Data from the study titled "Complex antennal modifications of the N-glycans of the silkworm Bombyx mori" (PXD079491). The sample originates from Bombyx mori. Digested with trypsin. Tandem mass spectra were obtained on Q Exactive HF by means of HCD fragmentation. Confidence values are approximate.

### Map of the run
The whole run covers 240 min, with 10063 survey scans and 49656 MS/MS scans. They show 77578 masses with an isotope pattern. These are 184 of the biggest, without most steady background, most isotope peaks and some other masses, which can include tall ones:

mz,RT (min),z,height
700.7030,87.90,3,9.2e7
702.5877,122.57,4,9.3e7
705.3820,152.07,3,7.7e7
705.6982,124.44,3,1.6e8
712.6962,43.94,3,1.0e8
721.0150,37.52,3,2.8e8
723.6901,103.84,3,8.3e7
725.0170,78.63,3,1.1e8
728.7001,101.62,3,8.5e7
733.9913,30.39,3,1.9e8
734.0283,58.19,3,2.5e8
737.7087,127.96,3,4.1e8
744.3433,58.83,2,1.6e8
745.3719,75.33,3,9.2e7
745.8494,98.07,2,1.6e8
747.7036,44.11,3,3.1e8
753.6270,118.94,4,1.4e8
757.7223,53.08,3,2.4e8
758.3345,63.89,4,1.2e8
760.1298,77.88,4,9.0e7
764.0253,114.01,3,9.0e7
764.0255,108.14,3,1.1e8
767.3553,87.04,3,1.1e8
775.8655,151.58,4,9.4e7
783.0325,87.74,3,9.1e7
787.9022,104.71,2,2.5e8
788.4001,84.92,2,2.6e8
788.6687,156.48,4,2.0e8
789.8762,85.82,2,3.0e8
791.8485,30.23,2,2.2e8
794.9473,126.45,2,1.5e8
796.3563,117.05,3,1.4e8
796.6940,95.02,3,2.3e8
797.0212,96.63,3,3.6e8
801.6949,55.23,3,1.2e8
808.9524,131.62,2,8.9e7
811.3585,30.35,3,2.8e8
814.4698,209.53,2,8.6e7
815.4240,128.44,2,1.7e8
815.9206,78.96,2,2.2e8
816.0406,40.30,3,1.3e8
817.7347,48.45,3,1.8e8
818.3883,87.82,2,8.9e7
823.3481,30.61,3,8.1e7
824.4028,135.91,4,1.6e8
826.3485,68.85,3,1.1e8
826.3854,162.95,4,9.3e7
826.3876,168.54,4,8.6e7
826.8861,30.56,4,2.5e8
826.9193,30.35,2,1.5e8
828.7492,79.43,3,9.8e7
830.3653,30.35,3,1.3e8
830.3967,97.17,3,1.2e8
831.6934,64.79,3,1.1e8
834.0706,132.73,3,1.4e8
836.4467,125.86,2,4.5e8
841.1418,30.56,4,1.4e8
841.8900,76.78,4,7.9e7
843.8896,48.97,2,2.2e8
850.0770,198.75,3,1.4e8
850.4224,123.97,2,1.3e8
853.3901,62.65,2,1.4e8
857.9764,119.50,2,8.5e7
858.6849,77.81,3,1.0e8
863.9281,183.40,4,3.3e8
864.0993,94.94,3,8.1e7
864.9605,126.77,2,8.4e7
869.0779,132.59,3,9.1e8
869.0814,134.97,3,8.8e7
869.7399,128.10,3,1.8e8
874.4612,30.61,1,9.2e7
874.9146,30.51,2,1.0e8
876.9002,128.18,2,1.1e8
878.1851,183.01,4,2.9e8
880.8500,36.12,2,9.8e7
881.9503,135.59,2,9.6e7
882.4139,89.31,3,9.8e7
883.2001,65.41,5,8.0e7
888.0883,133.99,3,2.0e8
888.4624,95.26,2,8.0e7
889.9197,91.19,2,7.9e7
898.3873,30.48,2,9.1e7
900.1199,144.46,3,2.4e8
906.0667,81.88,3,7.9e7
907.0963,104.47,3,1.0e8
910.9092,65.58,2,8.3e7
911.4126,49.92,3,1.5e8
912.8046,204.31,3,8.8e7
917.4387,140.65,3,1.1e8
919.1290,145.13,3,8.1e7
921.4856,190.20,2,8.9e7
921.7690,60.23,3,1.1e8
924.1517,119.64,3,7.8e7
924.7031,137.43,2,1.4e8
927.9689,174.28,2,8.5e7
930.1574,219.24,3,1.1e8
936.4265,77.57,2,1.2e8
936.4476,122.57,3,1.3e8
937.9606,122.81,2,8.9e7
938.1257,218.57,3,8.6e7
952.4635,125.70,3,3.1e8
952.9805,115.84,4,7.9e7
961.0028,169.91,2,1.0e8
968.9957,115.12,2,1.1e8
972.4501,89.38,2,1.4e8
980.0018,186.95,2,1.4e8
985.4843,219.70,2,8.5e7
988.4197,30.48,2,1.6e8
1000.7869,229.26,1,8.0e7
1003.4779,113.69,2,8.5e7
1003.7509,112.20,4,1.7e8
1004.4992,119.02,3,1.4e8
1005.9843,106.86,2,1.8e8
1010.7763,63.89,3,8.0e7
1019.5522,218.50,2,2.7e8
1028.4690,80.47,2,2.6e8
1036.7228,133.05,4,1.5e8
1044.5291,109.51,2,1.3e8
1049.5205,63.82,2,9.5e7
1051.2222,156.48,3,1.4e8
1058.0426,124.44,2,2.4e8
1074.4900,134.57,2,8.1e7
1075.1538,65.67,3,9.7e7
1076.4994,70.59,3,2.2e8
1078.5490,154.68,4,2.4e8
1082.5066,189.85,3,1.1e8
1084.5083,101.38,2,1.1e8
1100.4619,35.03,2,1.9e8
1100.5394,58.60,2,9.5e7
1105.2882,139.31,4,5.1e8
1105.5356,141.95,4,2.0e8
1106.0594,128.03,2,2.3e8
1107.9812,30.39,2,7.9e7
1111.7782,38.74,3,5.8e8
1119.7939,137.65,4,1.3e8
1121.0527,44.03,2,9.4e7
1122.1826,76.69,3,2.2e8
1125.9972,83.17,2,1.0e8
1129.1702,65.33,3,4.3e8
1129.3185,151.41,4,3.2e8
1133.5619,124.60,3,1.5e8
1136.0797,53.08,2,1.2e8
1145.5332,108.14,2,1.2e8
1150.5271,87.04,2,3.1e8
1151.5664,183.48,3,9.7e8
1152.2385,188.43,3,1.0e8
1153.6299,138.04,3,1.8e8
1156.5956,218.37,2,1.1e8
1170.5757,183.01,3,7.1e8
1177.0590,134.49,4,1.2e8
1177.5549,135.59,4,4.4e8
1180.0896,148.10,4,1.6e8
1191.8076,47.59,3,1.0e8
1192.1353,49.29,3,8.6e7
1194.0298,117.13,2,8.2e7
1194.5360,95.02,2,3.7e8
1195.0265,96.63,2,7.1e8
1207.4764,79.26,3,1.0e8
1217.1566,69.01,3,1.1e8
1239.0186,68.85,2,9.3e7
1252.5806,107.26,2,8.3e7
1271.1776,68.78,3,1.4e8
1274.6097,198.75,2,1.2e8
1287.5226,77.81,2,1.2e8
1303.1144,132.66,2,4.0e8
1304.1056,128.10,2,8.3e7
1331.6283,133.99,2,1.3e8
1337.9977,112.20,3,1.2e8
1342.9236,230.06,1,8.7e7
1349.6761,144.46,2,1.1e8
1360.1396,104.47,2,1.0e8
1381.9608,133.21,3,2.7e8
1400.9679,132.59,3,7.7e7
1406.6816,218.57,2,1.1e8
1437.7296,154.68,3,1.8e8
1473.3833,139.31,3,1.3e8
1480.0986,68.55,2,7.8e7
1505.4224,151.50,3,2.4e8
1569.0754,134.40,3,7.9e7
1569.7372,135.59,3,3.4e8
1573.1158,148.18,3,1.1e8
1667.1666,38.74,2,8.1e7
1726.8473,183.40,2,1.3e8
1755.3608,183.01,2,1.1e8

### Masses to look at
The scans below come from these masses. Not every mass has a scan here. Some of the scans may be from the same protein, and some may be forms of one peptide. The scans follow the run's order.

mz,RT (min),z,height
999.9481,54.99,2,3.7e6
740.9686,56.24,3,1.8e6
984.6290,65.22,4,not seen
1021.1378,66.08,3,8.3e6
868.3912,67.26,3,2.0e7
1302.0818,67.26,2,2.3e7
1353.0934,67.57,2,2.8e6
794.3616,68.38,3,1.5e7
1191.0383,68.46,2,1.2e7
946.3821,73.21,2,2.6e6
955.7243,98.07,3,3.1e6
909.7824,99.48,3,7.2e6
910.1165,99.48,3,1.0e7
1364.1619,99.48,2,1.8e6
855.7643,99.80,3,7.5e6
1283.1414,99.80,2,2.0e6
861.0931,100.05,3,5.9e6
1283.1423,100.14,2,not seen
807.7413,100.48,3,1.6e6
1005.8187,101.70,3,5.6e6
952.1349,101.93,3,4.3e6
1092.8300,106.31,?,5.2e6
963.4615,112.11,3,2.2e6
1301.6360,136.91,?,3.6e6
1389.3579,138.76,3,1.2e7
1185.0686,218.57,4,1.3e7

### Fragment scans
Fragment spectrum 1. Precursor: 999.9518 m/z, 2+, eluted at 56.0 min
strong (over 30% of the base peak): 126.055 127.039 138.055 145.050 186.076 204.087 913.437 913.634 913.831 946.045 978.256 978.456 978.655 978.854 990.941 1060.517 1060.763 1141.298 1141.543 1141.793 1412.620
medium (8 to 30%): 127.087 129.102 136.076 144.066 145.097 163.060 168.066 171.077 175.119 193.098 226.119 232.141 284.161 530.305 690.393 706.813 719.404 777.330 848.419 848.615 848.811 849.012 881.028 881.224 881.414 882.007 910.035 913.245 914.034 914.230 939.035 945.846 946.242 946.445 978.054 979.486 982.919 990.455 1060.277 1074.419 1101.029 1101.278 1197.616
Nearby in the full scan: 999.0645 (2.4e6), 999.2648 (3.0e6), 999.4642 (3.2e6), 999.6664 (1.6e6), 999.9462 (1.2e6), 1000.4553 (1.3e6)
Explained peaks:
175.119,y1 +R
777.330,y7
1074.419,y9 +HC(+57.02)
1412.620,y12 +PIQ
706.813,y12^2
990.455,precursor-18^2
990.941,precursor-17^2
Putative peptide: QETNLPIQHC(+57.02)PSNSGC(+57.02)R as its M+1 isotope, speculative / QETN(+0.98)LPIQHC(+57.02)PSNSGC(+57.02)R, speculative
Source protein: Laminin subunit alpha (A0A8R2LYW9), if the peptide is right

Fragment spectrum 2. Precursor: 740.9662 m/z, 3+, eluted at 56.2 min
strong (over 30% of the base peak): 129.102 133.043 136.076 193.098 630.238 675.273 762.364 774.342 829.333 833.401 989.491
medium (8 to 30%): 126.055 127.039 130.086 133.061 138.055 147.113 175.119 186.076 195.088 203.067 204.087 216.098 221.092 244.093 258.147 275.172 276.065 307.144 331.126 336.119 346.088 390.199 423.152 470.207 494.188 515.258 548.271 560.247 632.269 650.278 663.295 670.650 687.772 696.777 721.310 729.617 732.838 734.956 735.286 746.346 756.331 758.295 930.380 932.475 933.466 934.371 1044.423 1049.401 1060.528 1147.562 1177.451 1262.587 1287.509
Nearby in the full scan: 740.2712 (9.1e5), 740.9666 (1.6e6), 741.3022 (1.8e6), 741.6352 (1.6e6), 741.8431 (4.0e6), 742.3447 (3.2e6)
Explained peaks:
147.113,y1 +K
307.144,y2 +C(+57.02)
470.207,y3 +Y
630.238,y4 +C(+57.02)
758.295,y5 +Q
829.333,y6 +A
930.380,y7 +T
1044.423,y8 +N
1287.509,y10 +DQ
195.088,b2 +HG
560.247,b5 +TTY
675.273,b6 +D
774.342,b7 +V
934.371,b8 +C(+57.02)
1049.401,b9 +D
1177.451,b10 +Q
696.777,b12^2 +NT
129.102,y1-18
130.086,y1-17
756.331,b7-18
687.772,b12-18^2
746.346,a7
734.956,precursor-18^3
735.286,precursor-17^3
216.098,int. NT
244.093,int. DQ
276.065,int. C(+57.02)D
133.043,imm. C(cam)
136.076,imm. Y
Putative peptide: HGTTYDVC(+57.02)DQNTAQC(+57.02)YC(+57.02)K, firm
Source protein: Laminin subunit alpha (A0A8R2LYW9)
Further peaks fit a co-eluting peptide: GYDSAGVAVDSADQK (2+, m/z 741.84): b2 221.092, y2 275.172, b3 336.119, y3 390.199, b4 423.152, b5 494.188, y5 548.271, b7 650.278, y6 663.295, b8 721.310, y7 762.364, y8 833.401, y10 989.491, y11 1060.528, y12 1147.562, y13 1262.587

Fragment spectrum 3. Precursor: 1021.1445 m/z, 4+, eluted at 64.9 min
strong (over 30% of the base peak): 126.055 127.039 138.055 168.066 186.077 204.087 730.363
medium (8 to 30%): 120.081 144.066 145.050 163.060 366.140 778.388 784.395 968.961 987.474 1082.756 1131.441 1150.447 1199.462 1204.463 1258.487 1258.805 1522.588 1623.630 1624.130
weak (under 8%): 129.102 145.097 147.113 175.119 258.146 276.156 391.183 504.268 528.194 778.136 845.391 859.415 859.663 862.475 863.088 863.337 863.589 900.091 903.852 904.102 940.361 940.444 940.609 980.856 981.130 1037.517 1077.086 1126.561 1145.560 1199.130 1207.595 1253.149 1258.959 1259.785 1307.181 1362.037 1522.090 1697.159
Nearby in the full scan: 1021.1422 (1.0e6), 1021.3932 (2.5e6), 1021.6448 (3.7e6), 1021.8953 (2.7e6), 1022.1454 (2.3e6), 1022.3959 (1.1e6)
Explained peaks:
147.113,y1 +K
276.156,y2 +E
391.183,y3 +D
504.268,y4 +I
730.363,y6 +PE
845.391,y7 +D
129.102,y1-18
258.146,y2-18
138.055,oxonium HexNAc fragment
144.066,oxonium HexNAc fragment
168.066,oxonium HexNAc-2H2O
186.077,oxonium HexNAc-H2O
204.087,oxonium HexNAc
366.140,oxonium HexHexNAc
528.194,oxonium Hex2HexNAc
863.088,Y2^4
1082.756,Y1^3
1131.441,Y1+Fuc^3
1150.447,Y2^3
1199.130,Y2+Fuc^3
1204.463,Y3^3
1258.487,Y4^3
1522.090,Y0^2
1623.630,Y1^2
120.081,imm. F
863.337,Y2^4 M+1
863.589,Y2^4 M+2
1199.462,Y2+Fuc^3 M+1
1522.588,Y0^2 M+1
1624.130,Y1^2 M+1
Putative peptide: FSC(+57.02)EPC(+57.02)NC(+57.02)HN(+1038.38)HTTEC(+57.02)TYDPEIDEK, good
Source protein: Laminin subunit alpha (A0A8R2LYW9)

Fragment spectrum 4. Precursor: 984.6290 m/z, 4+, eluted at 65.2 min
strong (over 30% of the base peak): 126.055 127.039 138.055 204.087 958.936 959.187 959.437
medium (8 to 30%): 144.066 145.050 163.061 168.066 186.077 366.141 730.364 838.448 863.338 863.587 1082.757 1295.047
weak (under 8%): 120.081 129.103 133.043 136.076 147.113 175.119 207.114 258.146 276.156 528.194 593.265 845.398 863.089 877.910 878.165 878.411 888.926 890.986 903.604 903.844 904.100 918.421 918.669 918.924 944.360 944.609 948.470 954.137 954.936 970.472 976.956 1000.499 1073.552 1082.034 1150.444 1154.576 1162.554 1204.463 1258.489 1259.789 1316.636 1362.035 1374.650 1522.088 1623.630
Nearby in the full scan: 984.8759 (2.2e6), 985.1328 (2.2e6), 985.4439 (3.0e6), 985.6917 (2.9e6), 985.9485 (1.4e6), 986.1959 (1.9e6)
Explained peaks: nothing assigned
Putative peptide: not identified

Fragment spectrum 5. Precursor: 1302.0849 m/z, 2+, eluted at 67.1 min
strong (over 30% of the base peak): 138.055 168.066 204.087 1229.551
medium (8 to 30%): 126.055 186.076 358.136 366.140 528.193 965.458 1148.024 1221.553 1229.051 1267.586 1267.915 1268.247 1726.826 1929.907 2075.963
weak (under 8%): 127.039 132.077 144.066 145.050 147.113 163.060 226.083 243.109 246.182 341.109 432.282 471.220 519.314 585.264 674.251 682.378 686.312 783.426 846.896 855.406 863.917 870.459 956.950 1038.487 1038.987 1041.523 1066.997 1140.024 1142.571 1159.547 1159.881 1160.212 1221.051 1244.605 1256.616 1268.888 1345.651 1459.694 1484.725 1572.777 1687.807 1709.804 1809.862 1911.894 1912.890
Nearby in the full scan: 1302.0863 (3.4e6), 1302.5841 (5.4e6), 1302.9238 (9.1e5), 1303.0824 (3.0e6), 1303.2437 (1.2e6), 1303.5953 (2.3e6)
Explained peaks:
147.113,y1 +K
246.182,y2 +V
432.282,y4 +SV
519.314,y5 +S
682.378,y6 +Y
783.426,y7 +T
870.459,y8 +S
1041.523,y10 +GN
1142.571,y11 +T
1256.616,y12 +N
1484.725,y14 +DL
243.109,b2 +NQ
358.136,b3 +D
471.220,b4 +L
585.264,b5 +N
686.312,b6 +T
226.083,b2-17
341.109,b3-17
138.055,oxonium HexNAc fragment
144.066,oxonium HexNAc fragment
168.066,oxonium HexNAc-2H2O
186.076,oxonium HexNAc-H2O
204.087,oxonium HexNAc
366.140,oxonium HexHexNAc
528.193,oxonium Hex2HexNAc
863.917,Y0^2
965.458,Y1^2
1038.487,Y1+Fuc^2
1066.997,Y2^2
1140.024,Y2+Fuc^2
1148.024,Y3^2
1229.051,Y4^2
1726.826,Y0
1929.907,Y1
2075.963,Y1+Fuc
1038.987,Y1+Fuc^2 M+1
1229.551,Y4^2 M+1
Putative peptide: NQDLNTGN(+876.32)STYSSVVK, good
Source protein: Laminin subunit alpha (A0A8R2LYW9)

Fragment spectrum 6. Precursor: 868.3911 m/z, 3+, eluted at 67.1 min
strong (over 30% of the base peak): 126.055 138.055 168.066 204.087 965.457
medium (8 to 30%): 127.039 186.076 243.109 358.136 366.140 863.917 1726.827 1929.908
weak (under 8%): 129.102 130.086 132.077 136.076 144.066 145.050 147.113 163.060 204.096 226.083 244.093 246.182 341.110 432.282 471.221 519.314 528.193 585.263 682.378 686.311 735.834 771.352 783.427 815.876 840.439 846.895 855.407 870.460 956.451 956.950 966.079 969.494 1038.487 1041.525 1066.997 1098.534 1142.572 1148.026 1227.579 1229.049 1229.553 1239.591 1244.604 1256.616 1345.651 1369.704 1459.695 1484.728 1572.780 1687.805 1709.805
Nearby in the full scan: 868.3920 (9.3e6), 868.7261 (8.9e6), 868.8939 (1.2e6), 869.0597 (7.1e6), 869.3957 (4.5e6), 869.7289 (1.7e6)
Explained peaks:
147.113,y1 +K
246.182,y2 +V
432.282,y4 +SV
519.314,y5 +S
682.378,y6 +Y
783.427,y7 +T
870.460,y8 +S
1041.525,y10 +GN
1142.572,y11 +T
1256.616,y12 +N
1369.704,y13 +L
1484.728,y14 +D
243.109,b2 +NQ
358.136,b3 +D
471.221,b4 +L
585.263,b5 +N
686.311,b6 +T
129.102,y1-18
130.086,y1-17
1239.591,y12-17
226.083,b2-17
341.110,b3-17
138.055,oxonium HexNAc fragment
144.066,oxonium HexNAc fragment
168.066,oxonium HexNAc-2H2O
186.076,oxonium HexNAc-H2O
204.087,oxonium HexNAc
366.140,oxonium HexHexNAc
528.193,oxonium Hex2HexNAc
863.917,Y0^2
965.457,Y1^2
1038.487,Y1+Fuc^2
1066.997,Y2^2
1148.026,Y3^2
1229.049,Y4^2
1726.827,Y0
1929.908,Y1
244.093,int. QD
136.076,imm. Y
1229.553,Y4^2 M+1
Putative peptide: NQDLNTGN(+876.32)STYSSVVK, good
Source protein: Laminin subunit alpha (A0A8R2LYW9)

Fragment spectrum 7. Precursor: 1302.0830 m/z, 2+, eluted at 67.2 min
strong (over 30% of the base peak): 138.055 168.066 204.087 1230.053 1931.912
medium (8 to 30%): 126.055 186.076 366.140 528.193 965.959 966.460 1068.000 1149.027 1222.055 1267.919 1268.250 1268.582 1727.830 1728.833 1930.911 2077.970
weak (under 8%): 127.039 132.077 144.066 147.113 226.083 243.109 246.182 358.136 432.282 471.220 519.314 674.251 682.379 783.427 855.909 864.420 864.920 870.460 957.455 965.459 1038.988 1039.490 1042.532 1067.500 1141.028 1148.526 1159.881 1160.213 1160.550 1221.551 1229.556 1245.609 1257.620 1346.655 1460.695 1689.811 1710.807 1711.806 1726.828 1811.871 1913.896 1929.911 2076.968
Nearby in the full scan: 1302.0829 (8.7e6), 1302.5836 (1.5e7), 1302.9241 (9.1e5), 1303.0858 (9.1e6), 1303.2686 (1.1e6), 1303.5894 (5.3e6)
Explained peaks:
147.113,y1 +K
246.182,y2 +V
432.282,y4 +SV
519.314,y5 +S
682.379,y6 +Y
783.427,y7 +T
870.460,y8 +S
243.109,b2 +NQ
358.136,b3 +D
471.220,b4 +L
226.083,b2-17
138.055,oxonium HexNAc fragment
144.066,oxonium HexNAc fragment
168.066,oxonium HexNAc-2H2O
186.076,oxonium HexNAc-H2O
204.087,oxonium HexNAc
366.140,oxonium HexHexNAc
528.193,oxonium Hex2HexNAc
965.459,Y1^2
1726.828,Y0
1929.911,Y1
Putative peptide: NQDLNTGN(+876.32)STYSSVVK, good
Source protein: Laminin subunit alpha (A0A8R2LYW9)

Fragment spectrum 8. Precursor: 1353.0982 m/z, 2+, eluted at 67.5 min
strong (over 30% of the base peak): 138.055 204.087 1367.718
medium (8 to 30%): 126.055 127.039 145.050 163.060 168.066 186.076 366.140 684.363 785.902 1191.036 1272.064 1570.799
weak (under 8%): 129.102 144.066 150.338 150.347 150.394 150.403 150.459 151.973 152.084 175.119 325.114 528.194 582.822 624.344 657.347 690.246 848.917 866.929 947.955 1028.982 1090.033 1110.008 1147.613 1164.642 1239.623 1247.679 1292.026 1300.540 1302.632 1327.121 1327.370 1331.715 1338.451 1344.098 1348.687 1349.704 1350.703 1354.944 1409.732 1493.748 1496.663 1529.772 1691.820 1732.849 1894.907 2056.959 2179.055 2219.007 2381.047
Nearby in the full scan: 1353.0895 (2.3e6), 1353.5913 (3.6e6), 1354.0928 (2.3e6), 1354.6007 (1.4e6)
Explained peaks: nothing assigned
Putative peptide: no peptide assigned

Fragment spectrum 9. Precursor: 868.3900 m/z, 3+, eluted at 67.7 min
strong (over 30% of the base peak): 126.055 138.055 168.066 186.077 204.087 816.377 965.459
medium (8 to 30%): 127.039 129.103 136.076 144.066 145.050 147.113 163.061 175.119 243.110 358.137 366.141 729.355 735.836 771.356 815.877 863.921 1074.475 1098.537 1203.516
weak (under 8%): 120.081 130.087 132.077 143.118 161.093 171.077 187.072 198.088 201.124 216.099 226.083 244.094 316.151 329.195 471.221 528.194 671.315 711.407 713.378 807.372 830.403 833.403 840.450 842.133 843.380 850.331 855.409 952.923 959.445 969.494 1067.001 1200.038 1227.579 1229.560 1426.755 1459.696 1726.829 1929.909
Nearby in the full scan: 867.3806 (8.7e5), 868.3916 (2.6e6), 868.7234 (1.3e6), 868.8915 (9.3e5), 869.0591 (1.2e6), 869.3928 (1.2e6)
Explained peaks:
147.113,y1 +K
243.110,b2 +NQ
358.137,b3 +D
471.221,b4 +L
129.103,y1-18
130.087,y1-17
226.083,b2-17
138.055,oxonium HexNAc fragment
144.066,oxonium HexNAc fragment
168.066,oxonium HexNAc-2H2O
186.077,oxonium HexNAc-H2O
204.087,oxonium HexNAc
366.141,oxonium HexHexNAc
528.194,oxonium Hex2HexNAc
863.921,Y0^2
965.459,Y1^2
1067.001,Y2^2
1726.829,Y0
1929.909,Y1
198.088,int. NT-18
216.099,int. NT
244.094,int. QD
136.076,imm. Y
Putative peptide: NQDLNTGN(+876.32)STYSSVVK, good
Source protein: Laminin subunit alpha (A0A8R2LYW9)

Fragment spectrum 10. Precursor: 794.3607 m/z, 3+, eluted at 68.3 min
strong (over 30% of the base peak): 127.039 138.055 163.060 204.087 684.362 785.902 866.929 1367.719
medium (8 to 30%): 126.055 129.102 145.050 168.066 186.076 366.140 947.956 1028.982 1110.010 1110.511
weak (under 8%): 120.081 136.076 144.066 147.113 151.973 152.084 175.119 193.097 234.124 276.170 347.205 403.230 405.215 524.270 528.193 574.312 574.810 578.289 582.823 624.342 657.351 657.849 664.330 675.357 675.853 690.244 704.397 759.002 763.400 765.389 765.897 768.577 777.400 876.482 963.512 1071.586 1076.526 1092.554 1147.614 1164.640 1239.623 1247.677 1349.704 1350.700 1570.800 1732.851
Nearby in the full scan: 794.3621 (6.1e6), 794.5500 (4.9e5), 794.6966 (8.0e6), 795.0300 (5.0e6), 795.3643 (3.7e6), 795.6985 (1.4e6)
Explained peaks:
175.119,y1 +R
347.205,y3 +AT
276.170,b2 +KF
405.215,b3 +E
704.397,b6 +SLV
138.055,oxonium HexNAc fragment
144.066,oxonium HexNAc fragment
168.066,oxonium HexNAc-2H2O
186.076,oxonium HexNAc-H2O
204.087,oxonium HexNAc
366.140,oxonium HexHexNAc
524.270,Y2^3
528.193,oxonium Hex2HexNAc
578.289,Y3^3
582.823,Y0^2
684.362,Y1^2
785.902,Y2^2
866.929,Y3^2
947.956,Y4^2
1028.982,Y5^2
1164.640,Y0
1367.719,Y1
1570.800,Y2
1732.851,Y3
120.081,imm. F
Putative peptide: KFESLVN(+1216.42)ATR, good
Source protein: Laminin subunit alpha (A0A8R2LYW9)

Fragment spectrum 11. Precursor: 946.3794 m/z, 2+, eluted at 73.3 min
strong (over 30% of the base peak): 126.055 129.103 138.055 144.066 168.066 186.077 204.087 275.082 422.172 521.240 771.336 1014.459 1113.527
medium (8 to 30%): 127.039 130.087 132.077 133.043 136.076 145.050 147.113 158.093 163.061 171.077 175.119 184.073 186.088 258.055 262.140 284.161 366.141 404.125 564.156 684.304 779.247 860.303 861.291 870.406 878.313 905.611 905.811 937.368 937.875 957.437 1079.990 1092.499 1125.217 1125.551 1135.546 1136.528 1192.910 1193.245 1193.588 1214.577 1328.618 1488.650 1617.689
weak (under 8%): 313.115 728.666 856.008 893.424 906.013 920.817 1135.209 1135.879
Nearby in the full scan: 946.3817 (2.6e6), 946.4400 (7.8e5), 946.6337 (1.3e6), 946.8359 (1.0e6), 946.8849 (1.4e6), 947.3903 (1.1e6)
Explained peaks:
147.113,y1 +K
262.140,y2 +D
422.172,y3 +C(+57.02)
521.240,y4 +V
684.304,y5 +Y
771.336,y6 +S
870.406,y7 +V
957.437,y8 +S
1014.459,y9 +G
1113.527,y10 +V
1214.577,y11 +T
1328.618,y12 +N
1488.650,y13 +C(+57.02)
1617.689,y14 +E
275.082,b2 +NC(+57.02)
404.125,b3 +E
564.156,b4 +C(+57.02)
779.247,b6 +NT
878.313,b7 +V
129.103,y1-18
130.087,y1-17
258.055,b2-17
860.303,b7-18
861.291,b7-17
937.875,precursor-17^2
133.043,imm. C(cam)
136.076,imm. Y
Putative peptide: NC(+57.02)EC(+57.02)NTVGSVSYVC(+57.02)DK, firm
Source protein: Laminin subunit alpha (A0A8R2LYW9)

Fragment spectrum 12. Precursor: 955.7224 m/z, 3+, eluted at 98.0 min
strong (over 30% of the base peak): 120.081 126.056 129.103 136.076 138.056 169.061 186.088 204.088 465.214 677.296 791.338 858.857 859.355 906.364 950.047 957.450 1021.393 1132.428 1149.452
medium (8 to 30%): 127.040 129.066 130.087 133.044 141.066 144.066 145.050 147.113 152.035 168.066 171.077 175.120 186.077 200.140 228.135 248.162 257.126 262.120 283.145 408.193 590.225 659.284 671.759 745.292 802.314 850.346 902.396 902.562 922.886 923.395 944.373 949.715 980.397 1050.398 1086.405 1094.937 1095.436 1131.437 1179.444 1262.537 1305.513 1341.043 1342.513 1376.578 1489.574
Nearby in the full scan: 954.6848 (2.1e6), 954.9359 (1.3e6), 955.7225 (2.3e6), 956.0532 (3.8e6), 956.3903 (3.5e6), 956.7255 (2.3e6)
Explained peaks:
147.113,y1 +K
248.162,y2 +T
408.193,y3 +C(+57.02)
465.214,y4 +G
677.296,y6 +PD
791.338,y7 +N
906.364,y8 +D
1021.393,y9 +D
1149.452,y10 +Q
1262.537,y11 +L
1376.578,y12 +N
186.088,b2 +GQ
257.126,b3 +A
1050.398,b9
1179.444,b10 +E
590.225,b10^2
1342.513,b11 +Y
671.759,b11^2
1489.574,b12 +F
745.292,b12^2
802.314,b13^2 +N
858.857,b14^2 +L
922.886,b15^2 +Q
980.397,b16^2 +D
1094.937,b18^2 +DN
129.103,y1-18
130.087,y1-17
659.284,y6-18
1131.437,y10-18
1132.428,y10-17
169.061,b2-17
850.346,b14-17^2
949.715,precursor-18^3
950.047,precursor-17^3
200.140,int. NL-28
228.135,int. NL
262.120,int. FN
120.081,imm. F
133.044,imm. C(cam)
136.076,imm. Y
859.355,b14^2 M+1
923.395,b15^2 M+1
1095.436,b18^2 M+1
Putative peptide: GQAC(+57.02)DTC(+57.02)KEEYFNLQDDNPDGC(+57.02)TK, firm
Source protein: Laminin subunit alpha (A0A8R2LYW9)

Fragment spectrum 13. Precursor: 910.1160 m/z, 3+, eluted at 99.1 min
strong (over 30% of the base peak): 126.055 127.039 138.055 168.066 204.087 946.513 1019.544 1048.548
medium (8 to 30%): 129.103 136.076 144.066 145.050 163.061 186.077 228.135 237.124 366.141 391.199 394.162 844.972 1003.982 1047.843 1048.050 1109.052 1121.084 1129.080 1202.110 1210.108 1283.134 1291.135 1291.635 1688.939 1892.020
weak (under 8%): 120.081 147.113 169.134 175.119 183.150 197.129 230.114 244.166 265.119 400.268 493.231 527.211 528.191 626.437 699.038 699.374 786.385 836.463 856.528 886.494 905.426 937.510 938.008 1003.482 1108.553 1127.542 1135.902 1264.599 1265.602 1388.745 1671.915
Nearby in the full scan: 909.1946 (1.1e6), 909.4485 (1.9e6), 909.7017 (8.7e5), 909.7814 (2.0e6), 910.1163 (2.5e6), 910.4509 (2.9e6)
Explained peaks:
147.113,y1 +K
244.166,y2 +P
400.268,y3 +R
626.437,y5 +LL
856.528,y7 +TE
228.135,b2 +LN
391.199,b3 +Y
129.103,y1-18
138.055,oxonium HexNAc fragment
144.066,oxonium HexNAc fragment
168.066,oxonium HexNAc-2H2O
186.077,oxonium HexNAc-H2O
204.087,oxonium HexNAc
366.141,oxonium HexHexNAc
528.191,oxonium Hex2HexNAc
699.038,Y2^3
844.972,Y0^2
946.513,Y1^2
1019.544,Y1+Fuc^2
1048.050,Y2^2
1121.084,Y2+Fuc^2
1129.080,Y3^2
1210.108,Y4^2
1291.135,Y5^2
1688.939,Y0
1892.020,Y1
230.114,int. QT
136.076,imm. Y
699.374,Y2^3 M+1
1048.548,Y2^2 M+1
1291.635,Y5^2 M+1
Putative peptide: LNYISNQTELLRPK, glycosylated (about 1038 Da of glycan, composition uncertain), taking the precursor as the M+1 isotope peak, good
Source protein: Laminin subunit alpha (A0A8R2LYW9)

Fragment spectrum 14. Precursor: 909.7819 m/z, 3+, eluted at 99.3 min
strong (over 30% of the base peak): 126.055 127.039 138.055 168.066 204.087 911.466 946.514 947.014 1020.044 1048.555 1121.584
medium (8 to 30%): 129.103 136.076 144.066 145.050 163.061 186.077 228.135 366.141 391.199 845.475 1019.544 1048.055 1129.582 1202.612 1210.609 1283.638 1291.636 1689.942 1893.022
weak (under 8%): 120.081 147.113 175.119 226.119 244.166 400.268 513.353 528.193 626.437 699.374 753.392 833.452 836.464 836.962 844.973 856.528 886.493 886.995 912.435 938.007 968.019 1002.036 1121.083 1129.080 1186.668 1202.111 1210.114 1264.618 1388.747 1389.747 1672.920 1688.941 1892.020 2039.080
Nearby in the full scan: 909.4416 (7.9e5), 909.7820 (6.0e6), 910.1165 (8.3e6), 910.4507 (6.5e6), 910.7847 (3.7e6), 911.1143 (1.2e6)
Explained peaks:
147.113,y1 +K
244.166,y2 +P
400.268,y3 +R
513.353,y4 +L
626.437,y5 +L
856.528,y7 +TE
228.135,b2 +LN
391.199,b3 +Y
129.103,y1-18
138.055,oxonium HexNAc fragment
144.066,oxonium HexNAc fragment
168.066,oxonium HexNAc-2H2O
186.077,oxonium HexNAc-H2O
204.087,oxonium HexNAc
366.141,oxonium HexHexNAc
528.193,oxonium Hex2HexNAc
844.973,Y0^2
946.514,Y1^2
1019.544,Y1+Fuc^2
1048.055,Y2^2
1121.083,Y2+Fuc^2
1129.080,Y3^2
1210.114,Y4^2
1688.941,Y0
1892.020,Y1
136.076,imm. Y
Putative peptide: LNYISNQTELLRPK carrying about 1038 Da of N-glycan of unsettled composition, good
Source protein: Laminin subunit alpha (A0A8R2LYW9)

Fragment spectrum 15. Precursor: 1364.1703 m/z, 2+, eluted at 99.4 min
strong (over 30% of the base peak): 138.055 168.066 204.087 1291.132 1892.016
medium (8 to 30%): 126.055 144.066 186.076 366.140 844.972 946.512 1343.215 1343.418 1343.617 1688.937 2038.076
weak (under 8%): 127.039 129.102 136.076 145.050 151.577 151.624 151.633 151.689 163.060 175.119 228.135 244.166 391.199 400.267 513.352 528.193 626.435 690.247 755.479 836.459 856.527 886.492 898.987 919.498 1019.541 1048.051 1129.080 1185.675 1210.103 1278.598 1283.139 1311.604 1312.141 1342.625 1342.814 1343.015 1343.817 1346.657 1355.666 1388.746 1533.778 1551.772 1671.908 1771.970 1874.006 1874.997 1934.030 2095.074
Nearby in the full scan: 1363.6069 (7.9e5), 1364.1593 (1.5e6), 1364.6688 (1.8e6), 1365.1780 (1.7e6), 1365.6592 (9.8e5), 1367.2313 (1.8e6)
Explained peaks:
244.166,y2 +PK
400.267,y3 +R
513.352,y4 +L
626.435,y5 +L
755.479,y6 +E
856.527,y7 +T
228.135,b2 +LN
391.199,b3 +Y
129.102,y1-18
138.055,oxonium HexNAc fragment
144.066,oxonium HexNAc fragment
168.066,oxonium HexNAc-2H2O
186.076,oxonium HexNAc-H2O
204.087,oxonium HexNAc
366.140,oxonium HexHexNAc
528.193,oxonium Hex2HexNAc
844.972,Y0^2
946.512,Y1^2
1019.541,Y1+Fuc^2
1048.051,Y2^2
1129.080,Y3^2
1210.103,Y4^2
1291.132,Y5^2
1688.937,Y0
1892.016,Y1
2038.076,Y1+Fuc
136.076,imm. Y
Putative peptide: LNYISNQTELLRPK with an N-glycan of about 1038 Da, composition not settled, good
Source protein: Laminin subunit alpha (A0A8R2LYW9)

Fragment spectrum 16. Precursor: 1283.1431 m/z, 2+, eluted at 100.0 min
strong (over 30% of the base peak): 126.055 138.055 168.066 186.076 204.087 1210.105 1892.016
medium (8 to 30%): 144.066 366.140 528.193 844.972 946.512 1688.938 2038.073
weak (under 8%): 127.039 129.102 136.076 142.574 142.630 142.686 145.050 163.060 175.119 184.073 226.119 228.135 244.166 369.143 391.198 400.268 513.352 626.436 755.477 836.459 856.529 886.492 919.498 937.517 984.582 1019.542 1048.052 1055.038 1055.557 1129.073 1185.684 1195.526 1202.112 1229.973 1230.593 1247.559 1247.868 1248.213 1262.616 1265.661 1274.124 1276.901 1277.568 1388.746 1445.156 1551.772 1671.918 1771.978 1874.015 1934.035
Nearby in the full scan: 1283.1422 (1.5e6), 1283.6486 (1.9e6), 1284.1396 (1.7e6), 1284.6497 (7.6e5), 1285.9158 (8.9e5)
Explained peaks:
244.166,y2 +PK
400.268,y3 +R
513.352,y4 +L
626.436,y5 +L
755.477,y6 +E
856.529,y7 +T
984.582,y8 +Q
228.135,b2 +LN
391.198,b3 +Y
129.102,y1-18
138.055,oxonium HexNAc fragment
144.066,oxonium HexNAc fragment
168.066,oxonium HexNAc-2H2O
186.076,oxonium HexNAc-H2O
204.087,oxonium HexNAc
366.140,oxonium HexHexNAc
528.193,oxonium Hex2HexNAc
844.972,Y0^2
946.512,Y1^2
1019.542,Y1+Fuc^2
1048.052,Y2^2
1129.073,Y3^2
1210.105,Y4^2
1688.938,Y0
1892.016,Y1
2038.073,Y1+Fuc
136.076,imm. Y
Putative peptide: LNYISNQTELLRPK with an N-glycan of about 876 Da, composition not settled, good
Source protein: Laminin subunit alpha (A0A8R2LYW9)

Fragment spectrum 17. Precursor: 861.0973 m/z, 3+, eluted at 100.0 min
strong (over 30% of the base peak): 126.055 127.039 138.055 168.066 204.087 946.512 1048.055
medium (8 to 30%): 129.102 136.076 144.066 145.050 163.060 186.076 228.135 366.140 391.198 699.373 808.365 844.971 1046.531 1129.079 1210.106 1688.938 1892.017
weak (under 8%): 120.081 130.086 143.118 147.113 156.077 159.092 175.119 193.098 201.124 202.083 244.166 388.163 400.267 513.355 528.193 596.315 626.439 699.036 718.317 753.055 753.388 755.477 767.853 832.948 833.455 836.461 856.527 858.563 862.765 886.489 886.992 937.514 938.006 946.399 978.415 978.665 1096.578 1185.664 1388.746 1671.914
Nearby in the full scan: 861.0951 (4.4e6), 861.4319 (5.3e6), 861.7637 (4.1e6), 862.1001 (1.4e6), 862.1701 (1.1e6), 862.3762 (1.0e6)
Explained peaks:
147.113,y1 +K
244.166,y2 +P
400.267,y3 +R
513.355,y4 +L
626.439,y5 +L
755.477,y6 +E
856.527,y7 +T
1185.664,y10 +SNQ
228.135,b2 +LN
391.198,b3 +Y
129.102,y1-18
130.086,y1-17
138.055,oxonium HexNAc fragment
144.066,oxonium HexNAc fragment
168.066,oxonium HexNAc-2H2O
186.076,oxonium HexNAc-H2O
204.087,oxonium HexNAc
366.140,oxonium HexHexNAc
528.193,oxonium Hex2HexNAc
699.036,Y2^3
753.055,Y3^3
844.971,Y0^2
946.512,Y1^2
1048.055,Y2^2
1129.079,Y3^2
1210.106,Y4^2
1688.938,Y0
1892.017,Y1
201.124,int. IS
202.083,int. SN
136.076,imm. Y
699.373,Y2^3 M+1
753.388,Y3^3 M+1
Putative peptide: LNYISNQTELLRPK with an N-glycan of about 892 Da, composition not settled, good
Source protein: Laminin subunit alpha (A0A8R2LYW9)

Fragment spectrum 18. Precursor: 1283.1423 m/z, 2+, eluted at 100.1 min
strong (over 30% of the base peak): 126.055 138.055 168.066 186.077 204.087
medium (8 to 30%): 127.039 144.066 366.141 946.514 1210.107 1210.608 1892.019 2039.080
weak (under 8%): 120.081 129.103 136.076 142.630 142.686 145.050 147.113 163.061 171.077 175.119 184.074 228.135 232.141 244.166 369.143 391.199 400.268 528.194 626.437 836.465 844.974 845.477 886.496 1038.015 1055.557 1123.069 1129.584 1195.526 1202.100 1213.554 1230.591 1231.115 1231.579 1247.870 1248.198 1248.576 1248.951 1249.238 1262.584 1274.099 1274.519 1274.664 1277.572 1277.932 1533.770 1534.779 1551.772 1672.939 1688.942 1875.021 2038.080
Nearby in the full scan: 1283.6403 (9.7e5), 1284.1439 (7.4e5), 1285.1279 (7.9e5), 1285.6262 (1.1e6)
Explained peaks:
147.113,y1 +K
244.166,y2 +P
400.268,y3 +R
626.437,y5 +LL
228.135,b2 +LN
391.199,b3 +Y
129.103,y1-18
138.055,oxonium HexNAc fragment
144.066,oxonium HexNAc fragment
168.066,oxonium HexNAc-2H2O
186.077,oxonium HexNAc-H2O
204.087,oxonium HexNAc
366.141,oxonium HexHexNAc
528.194,oxonium Hex2HexNAc
844.974,Y0^2
946.514,Y1^2
1210.107,Y4^2
1688.942,Y0
1892.019,Y1
2038.080,Y1+Fuc
136.076,imm. Y
845.477,Y0^2 M+1
1210.608,Y4^2 M+1
2039.080,Y1+Fuc M+1
Putative peptide: LNYISNQTELLRPK plus an N-glycan near 876 Da; its composition is open, good
Source protein: Laminin subunit alpha (A0A8R2LYW9)

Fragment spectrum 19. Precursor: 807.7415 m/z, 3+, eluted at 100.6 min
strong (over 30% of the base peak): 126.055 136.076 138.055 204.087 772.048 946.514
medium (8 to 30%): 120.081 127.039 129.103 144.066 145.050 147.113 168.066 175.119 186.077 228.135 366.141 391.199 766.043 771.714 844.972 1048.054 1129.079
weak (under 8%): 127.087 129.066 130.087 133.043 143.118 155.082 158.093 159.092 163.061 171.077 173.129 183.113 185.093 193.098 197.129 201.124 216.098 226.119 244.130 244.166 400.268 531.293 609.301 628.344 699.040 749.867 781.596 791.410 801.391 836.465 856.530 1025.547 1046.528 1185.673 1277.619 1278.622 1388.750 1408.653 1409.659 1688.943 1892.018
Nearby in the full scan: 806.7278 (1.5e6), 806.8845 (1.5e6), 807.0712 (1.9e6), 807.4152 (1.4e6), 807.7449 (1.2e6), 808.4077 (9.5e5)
Explained peaks:
147.113,y1 +K
244.166,y2 +P
400.268,y3 +R
856.530,y7
1185.673,y10 +SNQ
228.135,b2 +LN
391.199,b3 +Y
129.103,y1-18
130.087,y1-17
138.055,oxonium HexNAc fragment
144.066,oxonium HexNAc fragment
168.066,oxonium HexNAc-2H2O
186.077,oxonium HexNAc-H2O
204.087,oxonium HexNAc
366.141,oxonium HexHexNAc
699.040,Y2^3
844.972,Y0^2
946.514,Y1^2
1048.054,Y2^2
1129.079,Y3^2
1688.943,Y0
1892.018,Y1
173.129,int. IS-28
183.113,int. IS-18
201.124,int. IS
136.076,imm. Y
Putative peptide: LNYISN(+730.26)QTELLRPK as its M+2 isotope, good
Source protein: Laminin subunit alpha (A0A8R2LYW9)

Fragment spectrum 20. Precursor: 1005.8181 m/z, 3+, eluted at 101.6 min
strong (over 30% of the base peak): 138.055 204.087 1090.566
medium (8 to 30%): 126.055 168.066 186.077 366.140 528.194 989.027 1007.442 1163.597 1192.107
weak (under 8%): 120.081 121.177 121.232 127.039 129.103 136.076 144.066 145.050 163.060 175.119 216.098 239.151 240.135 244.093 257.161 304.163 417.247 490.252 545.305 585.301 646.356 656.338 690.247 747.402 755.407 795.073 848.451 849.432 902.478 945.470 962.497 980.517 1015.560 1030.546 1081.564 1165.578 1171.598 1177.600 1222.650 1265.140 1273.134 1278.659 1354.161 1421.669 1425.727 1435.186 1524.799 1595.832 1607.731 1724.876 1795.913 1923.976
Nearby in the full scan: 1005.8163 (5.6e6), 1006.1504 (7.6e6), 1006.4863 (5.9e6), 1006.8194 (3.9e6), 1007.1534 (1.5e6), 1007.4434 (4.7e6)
Explained peaks:
175.119,y1 +R
304.163,y2 +E
417.247,y3 +I
545.305,y4 +Q
646.356,y5 +T
747.402,y6 +T
848.451,y7 +T
962.497,y8 +N
1222.650,y10 +FL
257.161,b2 +KQ
585.301,b5 +QAE
656.338,b6 +A
755.407,b7 +V
902.478,b8 +F
1015.560,b9 +L
945.470,y8-17
239.151,b2-18
240.135,b2-17
120.081,b2-18^2
138.055,oxonium HexNAc fragment
144.066,oxonium HexNAc fragment
168.066,oxonium HexNAc-2H2O
186.077,oxonium HexNAc-H2O
204.087,oxonium HexNAc
366.140,oxonium HexHexNAc
528.194,oxonium Hex2HexNAc
795.073,Y2^3
989.027,Y0^2
1090.566,Y1^2
1163.597,Y1+Fuc^2
1192.107,Y2^2
1265.140,Y2+Fuc^2
1273.134,Y3^2
1354.161,Y4^2
1435.186,Y5^2
216.098,int. NT
Putative peptide: KQQAEAVFLNTTTQIER, glycosylated (about 1038 Da of glycan, composition uncertain), good
Source protein: Laminin subunit alpha (A0A8R2LYW9)

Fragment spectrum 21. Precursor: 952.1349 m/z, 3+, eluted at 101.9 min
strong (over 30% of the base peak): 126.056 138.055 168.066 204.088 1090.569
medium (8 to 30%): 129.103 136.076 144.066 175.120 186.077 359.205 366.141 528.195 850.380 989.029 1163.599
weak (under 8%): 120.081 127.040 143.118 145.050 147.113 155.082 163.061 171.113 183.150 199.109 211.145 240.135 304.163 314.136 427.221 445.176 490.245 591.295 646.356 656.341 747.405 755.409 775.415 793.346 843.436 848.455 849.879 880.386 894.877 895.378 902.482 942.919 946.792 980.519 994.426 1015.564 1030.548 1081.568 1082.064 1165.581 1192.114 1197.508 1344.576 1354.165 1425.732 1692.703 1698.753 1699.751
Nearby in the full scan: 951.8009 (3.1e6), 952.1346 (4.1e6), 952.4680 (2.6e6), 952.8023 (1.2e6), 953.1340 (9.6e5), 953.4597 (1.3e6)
Explained peaks:
175.120,y1 +R
304.163,y2 +E
646.356,y5 +TQI
747.405,y6 +T
848.455,y7 +T
656.341,b6
755.409,b7 +V
902.482,b8 +F
1015.564,b9 +L
240.135,b2-17
138.055,oxonium HexNAc fragment
144.066,oxonium HexNAc fragment
168.066,oxonium HexNAc-2H2O
186.077,oxonium HexNAc-H2O
204.088,oxonium HexNAc
366.141,oxonium HexHexNAc
528.195,oxonium Hex2HexNAc
989.029,Y0^2
1090.569,Y1^2
1163.599,Y1+Fuc^2
1192.114,Y2^2
1354.165,Y4^2
143.118,int. AV-28
171.113,int. AV
120.081,imm. F
Putative peptide: KQQAEAVFLNTTTQIER plus an N-glycan near 876 Da; its composition is open, taking the precursor as the M+1 isotope peak, good
Source protein: Laminin subunit alpha (A0A8R2LYW9)

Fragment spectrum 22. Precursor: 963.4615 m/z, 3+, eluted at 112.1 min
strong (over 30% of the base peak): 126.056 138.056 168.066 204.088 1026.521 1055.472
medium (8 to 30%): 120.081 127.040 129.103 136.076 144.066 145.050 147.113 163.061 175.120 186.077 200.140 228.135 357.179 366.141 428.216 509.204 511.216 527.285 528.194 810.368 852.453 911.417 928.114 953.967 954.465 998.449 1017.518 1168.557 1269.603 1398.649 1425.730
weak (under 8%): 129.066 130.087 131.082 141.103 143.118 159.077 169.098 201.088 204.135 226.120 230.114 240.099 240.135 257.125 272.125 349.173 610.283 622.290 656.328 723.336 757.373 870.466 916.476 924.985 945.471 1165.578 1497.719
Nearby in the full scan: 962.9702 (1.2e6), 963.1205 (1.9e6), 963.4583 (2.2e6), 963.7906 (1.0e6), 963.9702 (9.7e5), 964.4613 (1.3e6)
Explained peaks: nothing assigned
Putative peptide: unassigned

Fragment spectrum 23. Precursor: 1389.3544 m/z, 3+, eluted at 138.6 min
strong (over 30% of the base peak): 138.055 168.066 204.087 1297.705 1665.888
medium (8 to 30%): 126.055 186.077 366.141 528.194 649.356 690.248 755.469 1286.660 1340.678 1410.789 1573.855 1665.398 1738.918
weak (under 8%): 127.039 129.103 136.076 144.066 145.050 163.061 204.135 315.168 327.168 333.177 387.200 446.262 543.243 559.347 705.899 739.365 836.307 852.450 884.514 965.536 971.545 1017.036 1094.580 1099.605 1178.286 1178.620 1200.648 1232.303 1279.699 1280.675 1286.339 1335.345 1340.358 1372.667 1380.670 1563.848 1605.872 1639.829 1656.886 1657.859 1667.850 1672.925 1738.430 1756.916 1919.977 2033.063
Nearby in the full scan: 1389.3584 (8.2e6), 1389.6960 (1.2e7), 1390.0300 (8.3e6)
Explained peaks: nothing assigned
Putative peptide: unknown

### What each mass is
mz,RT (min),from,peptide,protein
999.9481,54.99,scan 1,QETNLPIQHC(+57.02)PSNSGC(+57.02)R as its M+1 isotope (only a guess),"Laminin subunit alpha (A0A8R2LYW9), if the peptide is right"
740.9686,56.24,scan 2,HGTTYDVC(+57.02)DQNTAQC(+57.02)YC(+57.02)K,Laminin subunit alpha (A0A8R2LYW9)
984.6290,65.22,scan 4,unknown,-
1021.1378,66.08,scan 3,FSC(+57.02)EPC(+57.02)NC(+57.02)HN(+1038.38)HTTEC(+57.02)TYDPEIDEK,Laminin subunit alpha (A0A8R2LYW9)
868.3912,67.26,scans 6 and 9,NQDLNTGN(+876.32)STYSSVVK,Laminin subunit alpha (A0A8R2LYW9)
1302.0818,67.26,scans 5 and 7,NQDLNTGN(+876.32)STYSSVVK,Laminin subunit alpha (A0A8R2LYW9)
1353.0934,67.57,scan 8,unknown,-
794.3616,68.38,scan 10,KFESLVN(+1216.42)ATR,Laminin subunit alpha (A0A8R2LYW9)
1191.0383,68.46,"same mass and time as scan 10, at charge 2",KFESLVN(+1216.42)ATR,Laminin subunit alpha (A0A8R2LYW9)
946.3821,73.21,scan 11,NC(+57.02)EC(+57.02)NTVGSVSYVC(+57.02)DK,Laminin subunit alpha (A0A8R2LYW9)
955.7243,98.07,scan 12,GQAC(+57.02)DTC(+57.02)KEEYFNLQDDNPDGC(+57.02)TK,Laminin subunit alpha (A0A8R2LYW9)
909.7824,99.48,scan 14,LNYISNQTELLRPK plus an N-glycan near 1038 Da; its composition is open,Laminin subunit alpha (A0A8R2LYW9)
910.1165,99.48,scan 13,"LNYISNQTELLRPK carrying about 1038 Da of N-glycan of unsettled composition, taking the precursor as the M+1 isotope peak",Laminin subunit alpha (A0A8R2LYW9)
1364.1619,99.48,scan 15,"LNYISNQTELLRPK with an N-glycan of about 1038 Da, composition not settled",Laminin subunit alpha (A0A8R2LYW9)
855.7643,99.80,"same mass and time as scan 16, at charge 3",LNYISNQTELLRPK plus an N-glycan near 876 Da; its composition is open,Laminin subunit alpha (A0A8R2LYW9)
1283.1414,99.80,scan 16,"LNYISNQTELLRPK, glycosylated (about 876 Da of glycan, composition uncertain)",Laminin subunit alpha (A0A8R2LYW9)
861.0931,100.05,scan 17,"LNYISNQTELLRPK, glycosylated (about 892 Da of glycan, composition uncertain)",Laminin subunit alpha (A0A8R2LYW9)
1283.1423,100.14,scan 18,"LNYISNQTELLRPK, glycosylated (about 876 Da of glycan, composition uncertain)",Laminin subunit alpha (A0A8R2LYW9)
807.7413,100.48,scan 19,LNYISN(+730.26)QTELLRPK as its M+2 isotope,Laminin subunit alpha (A0A8R2LYW9)
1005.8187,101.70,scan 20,"KQQAEAVFLNTTTQIER, glycosylated (about 1038 Da of glycan, composition uncertain)",Laminin subunit alpha (A0A8R2LYW9)
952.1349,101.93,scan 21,"KQQAEAVFLNTTTQIER, glycosylated (about 876 Da of glycan, composition uncertain), taking the precursor as the M+1 isotope peak",Laminin subunit alpha (A0A8R2LYW9)
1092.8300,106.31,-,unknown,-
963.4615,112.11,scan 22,unknown,-
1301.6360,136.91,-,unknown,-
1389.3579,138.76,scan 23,unknown,-
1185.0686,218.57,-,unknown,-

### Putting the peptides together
- Scans 2, 3, 5, 6, 7, 9, 10, 11, 12, 13, 14, 15, 16, 17, 18, 19, 20 and 21: 8 peptides of Laminin subunit alpha (A0A8R2LYW9). These scans cover residues 321-344, 485-500, 1063-1078, 1518-1535, 1540-1563, 2140-2153, 2263-2279 and 2293-2302 of its 3691 residues. Scan 1 may belong here too.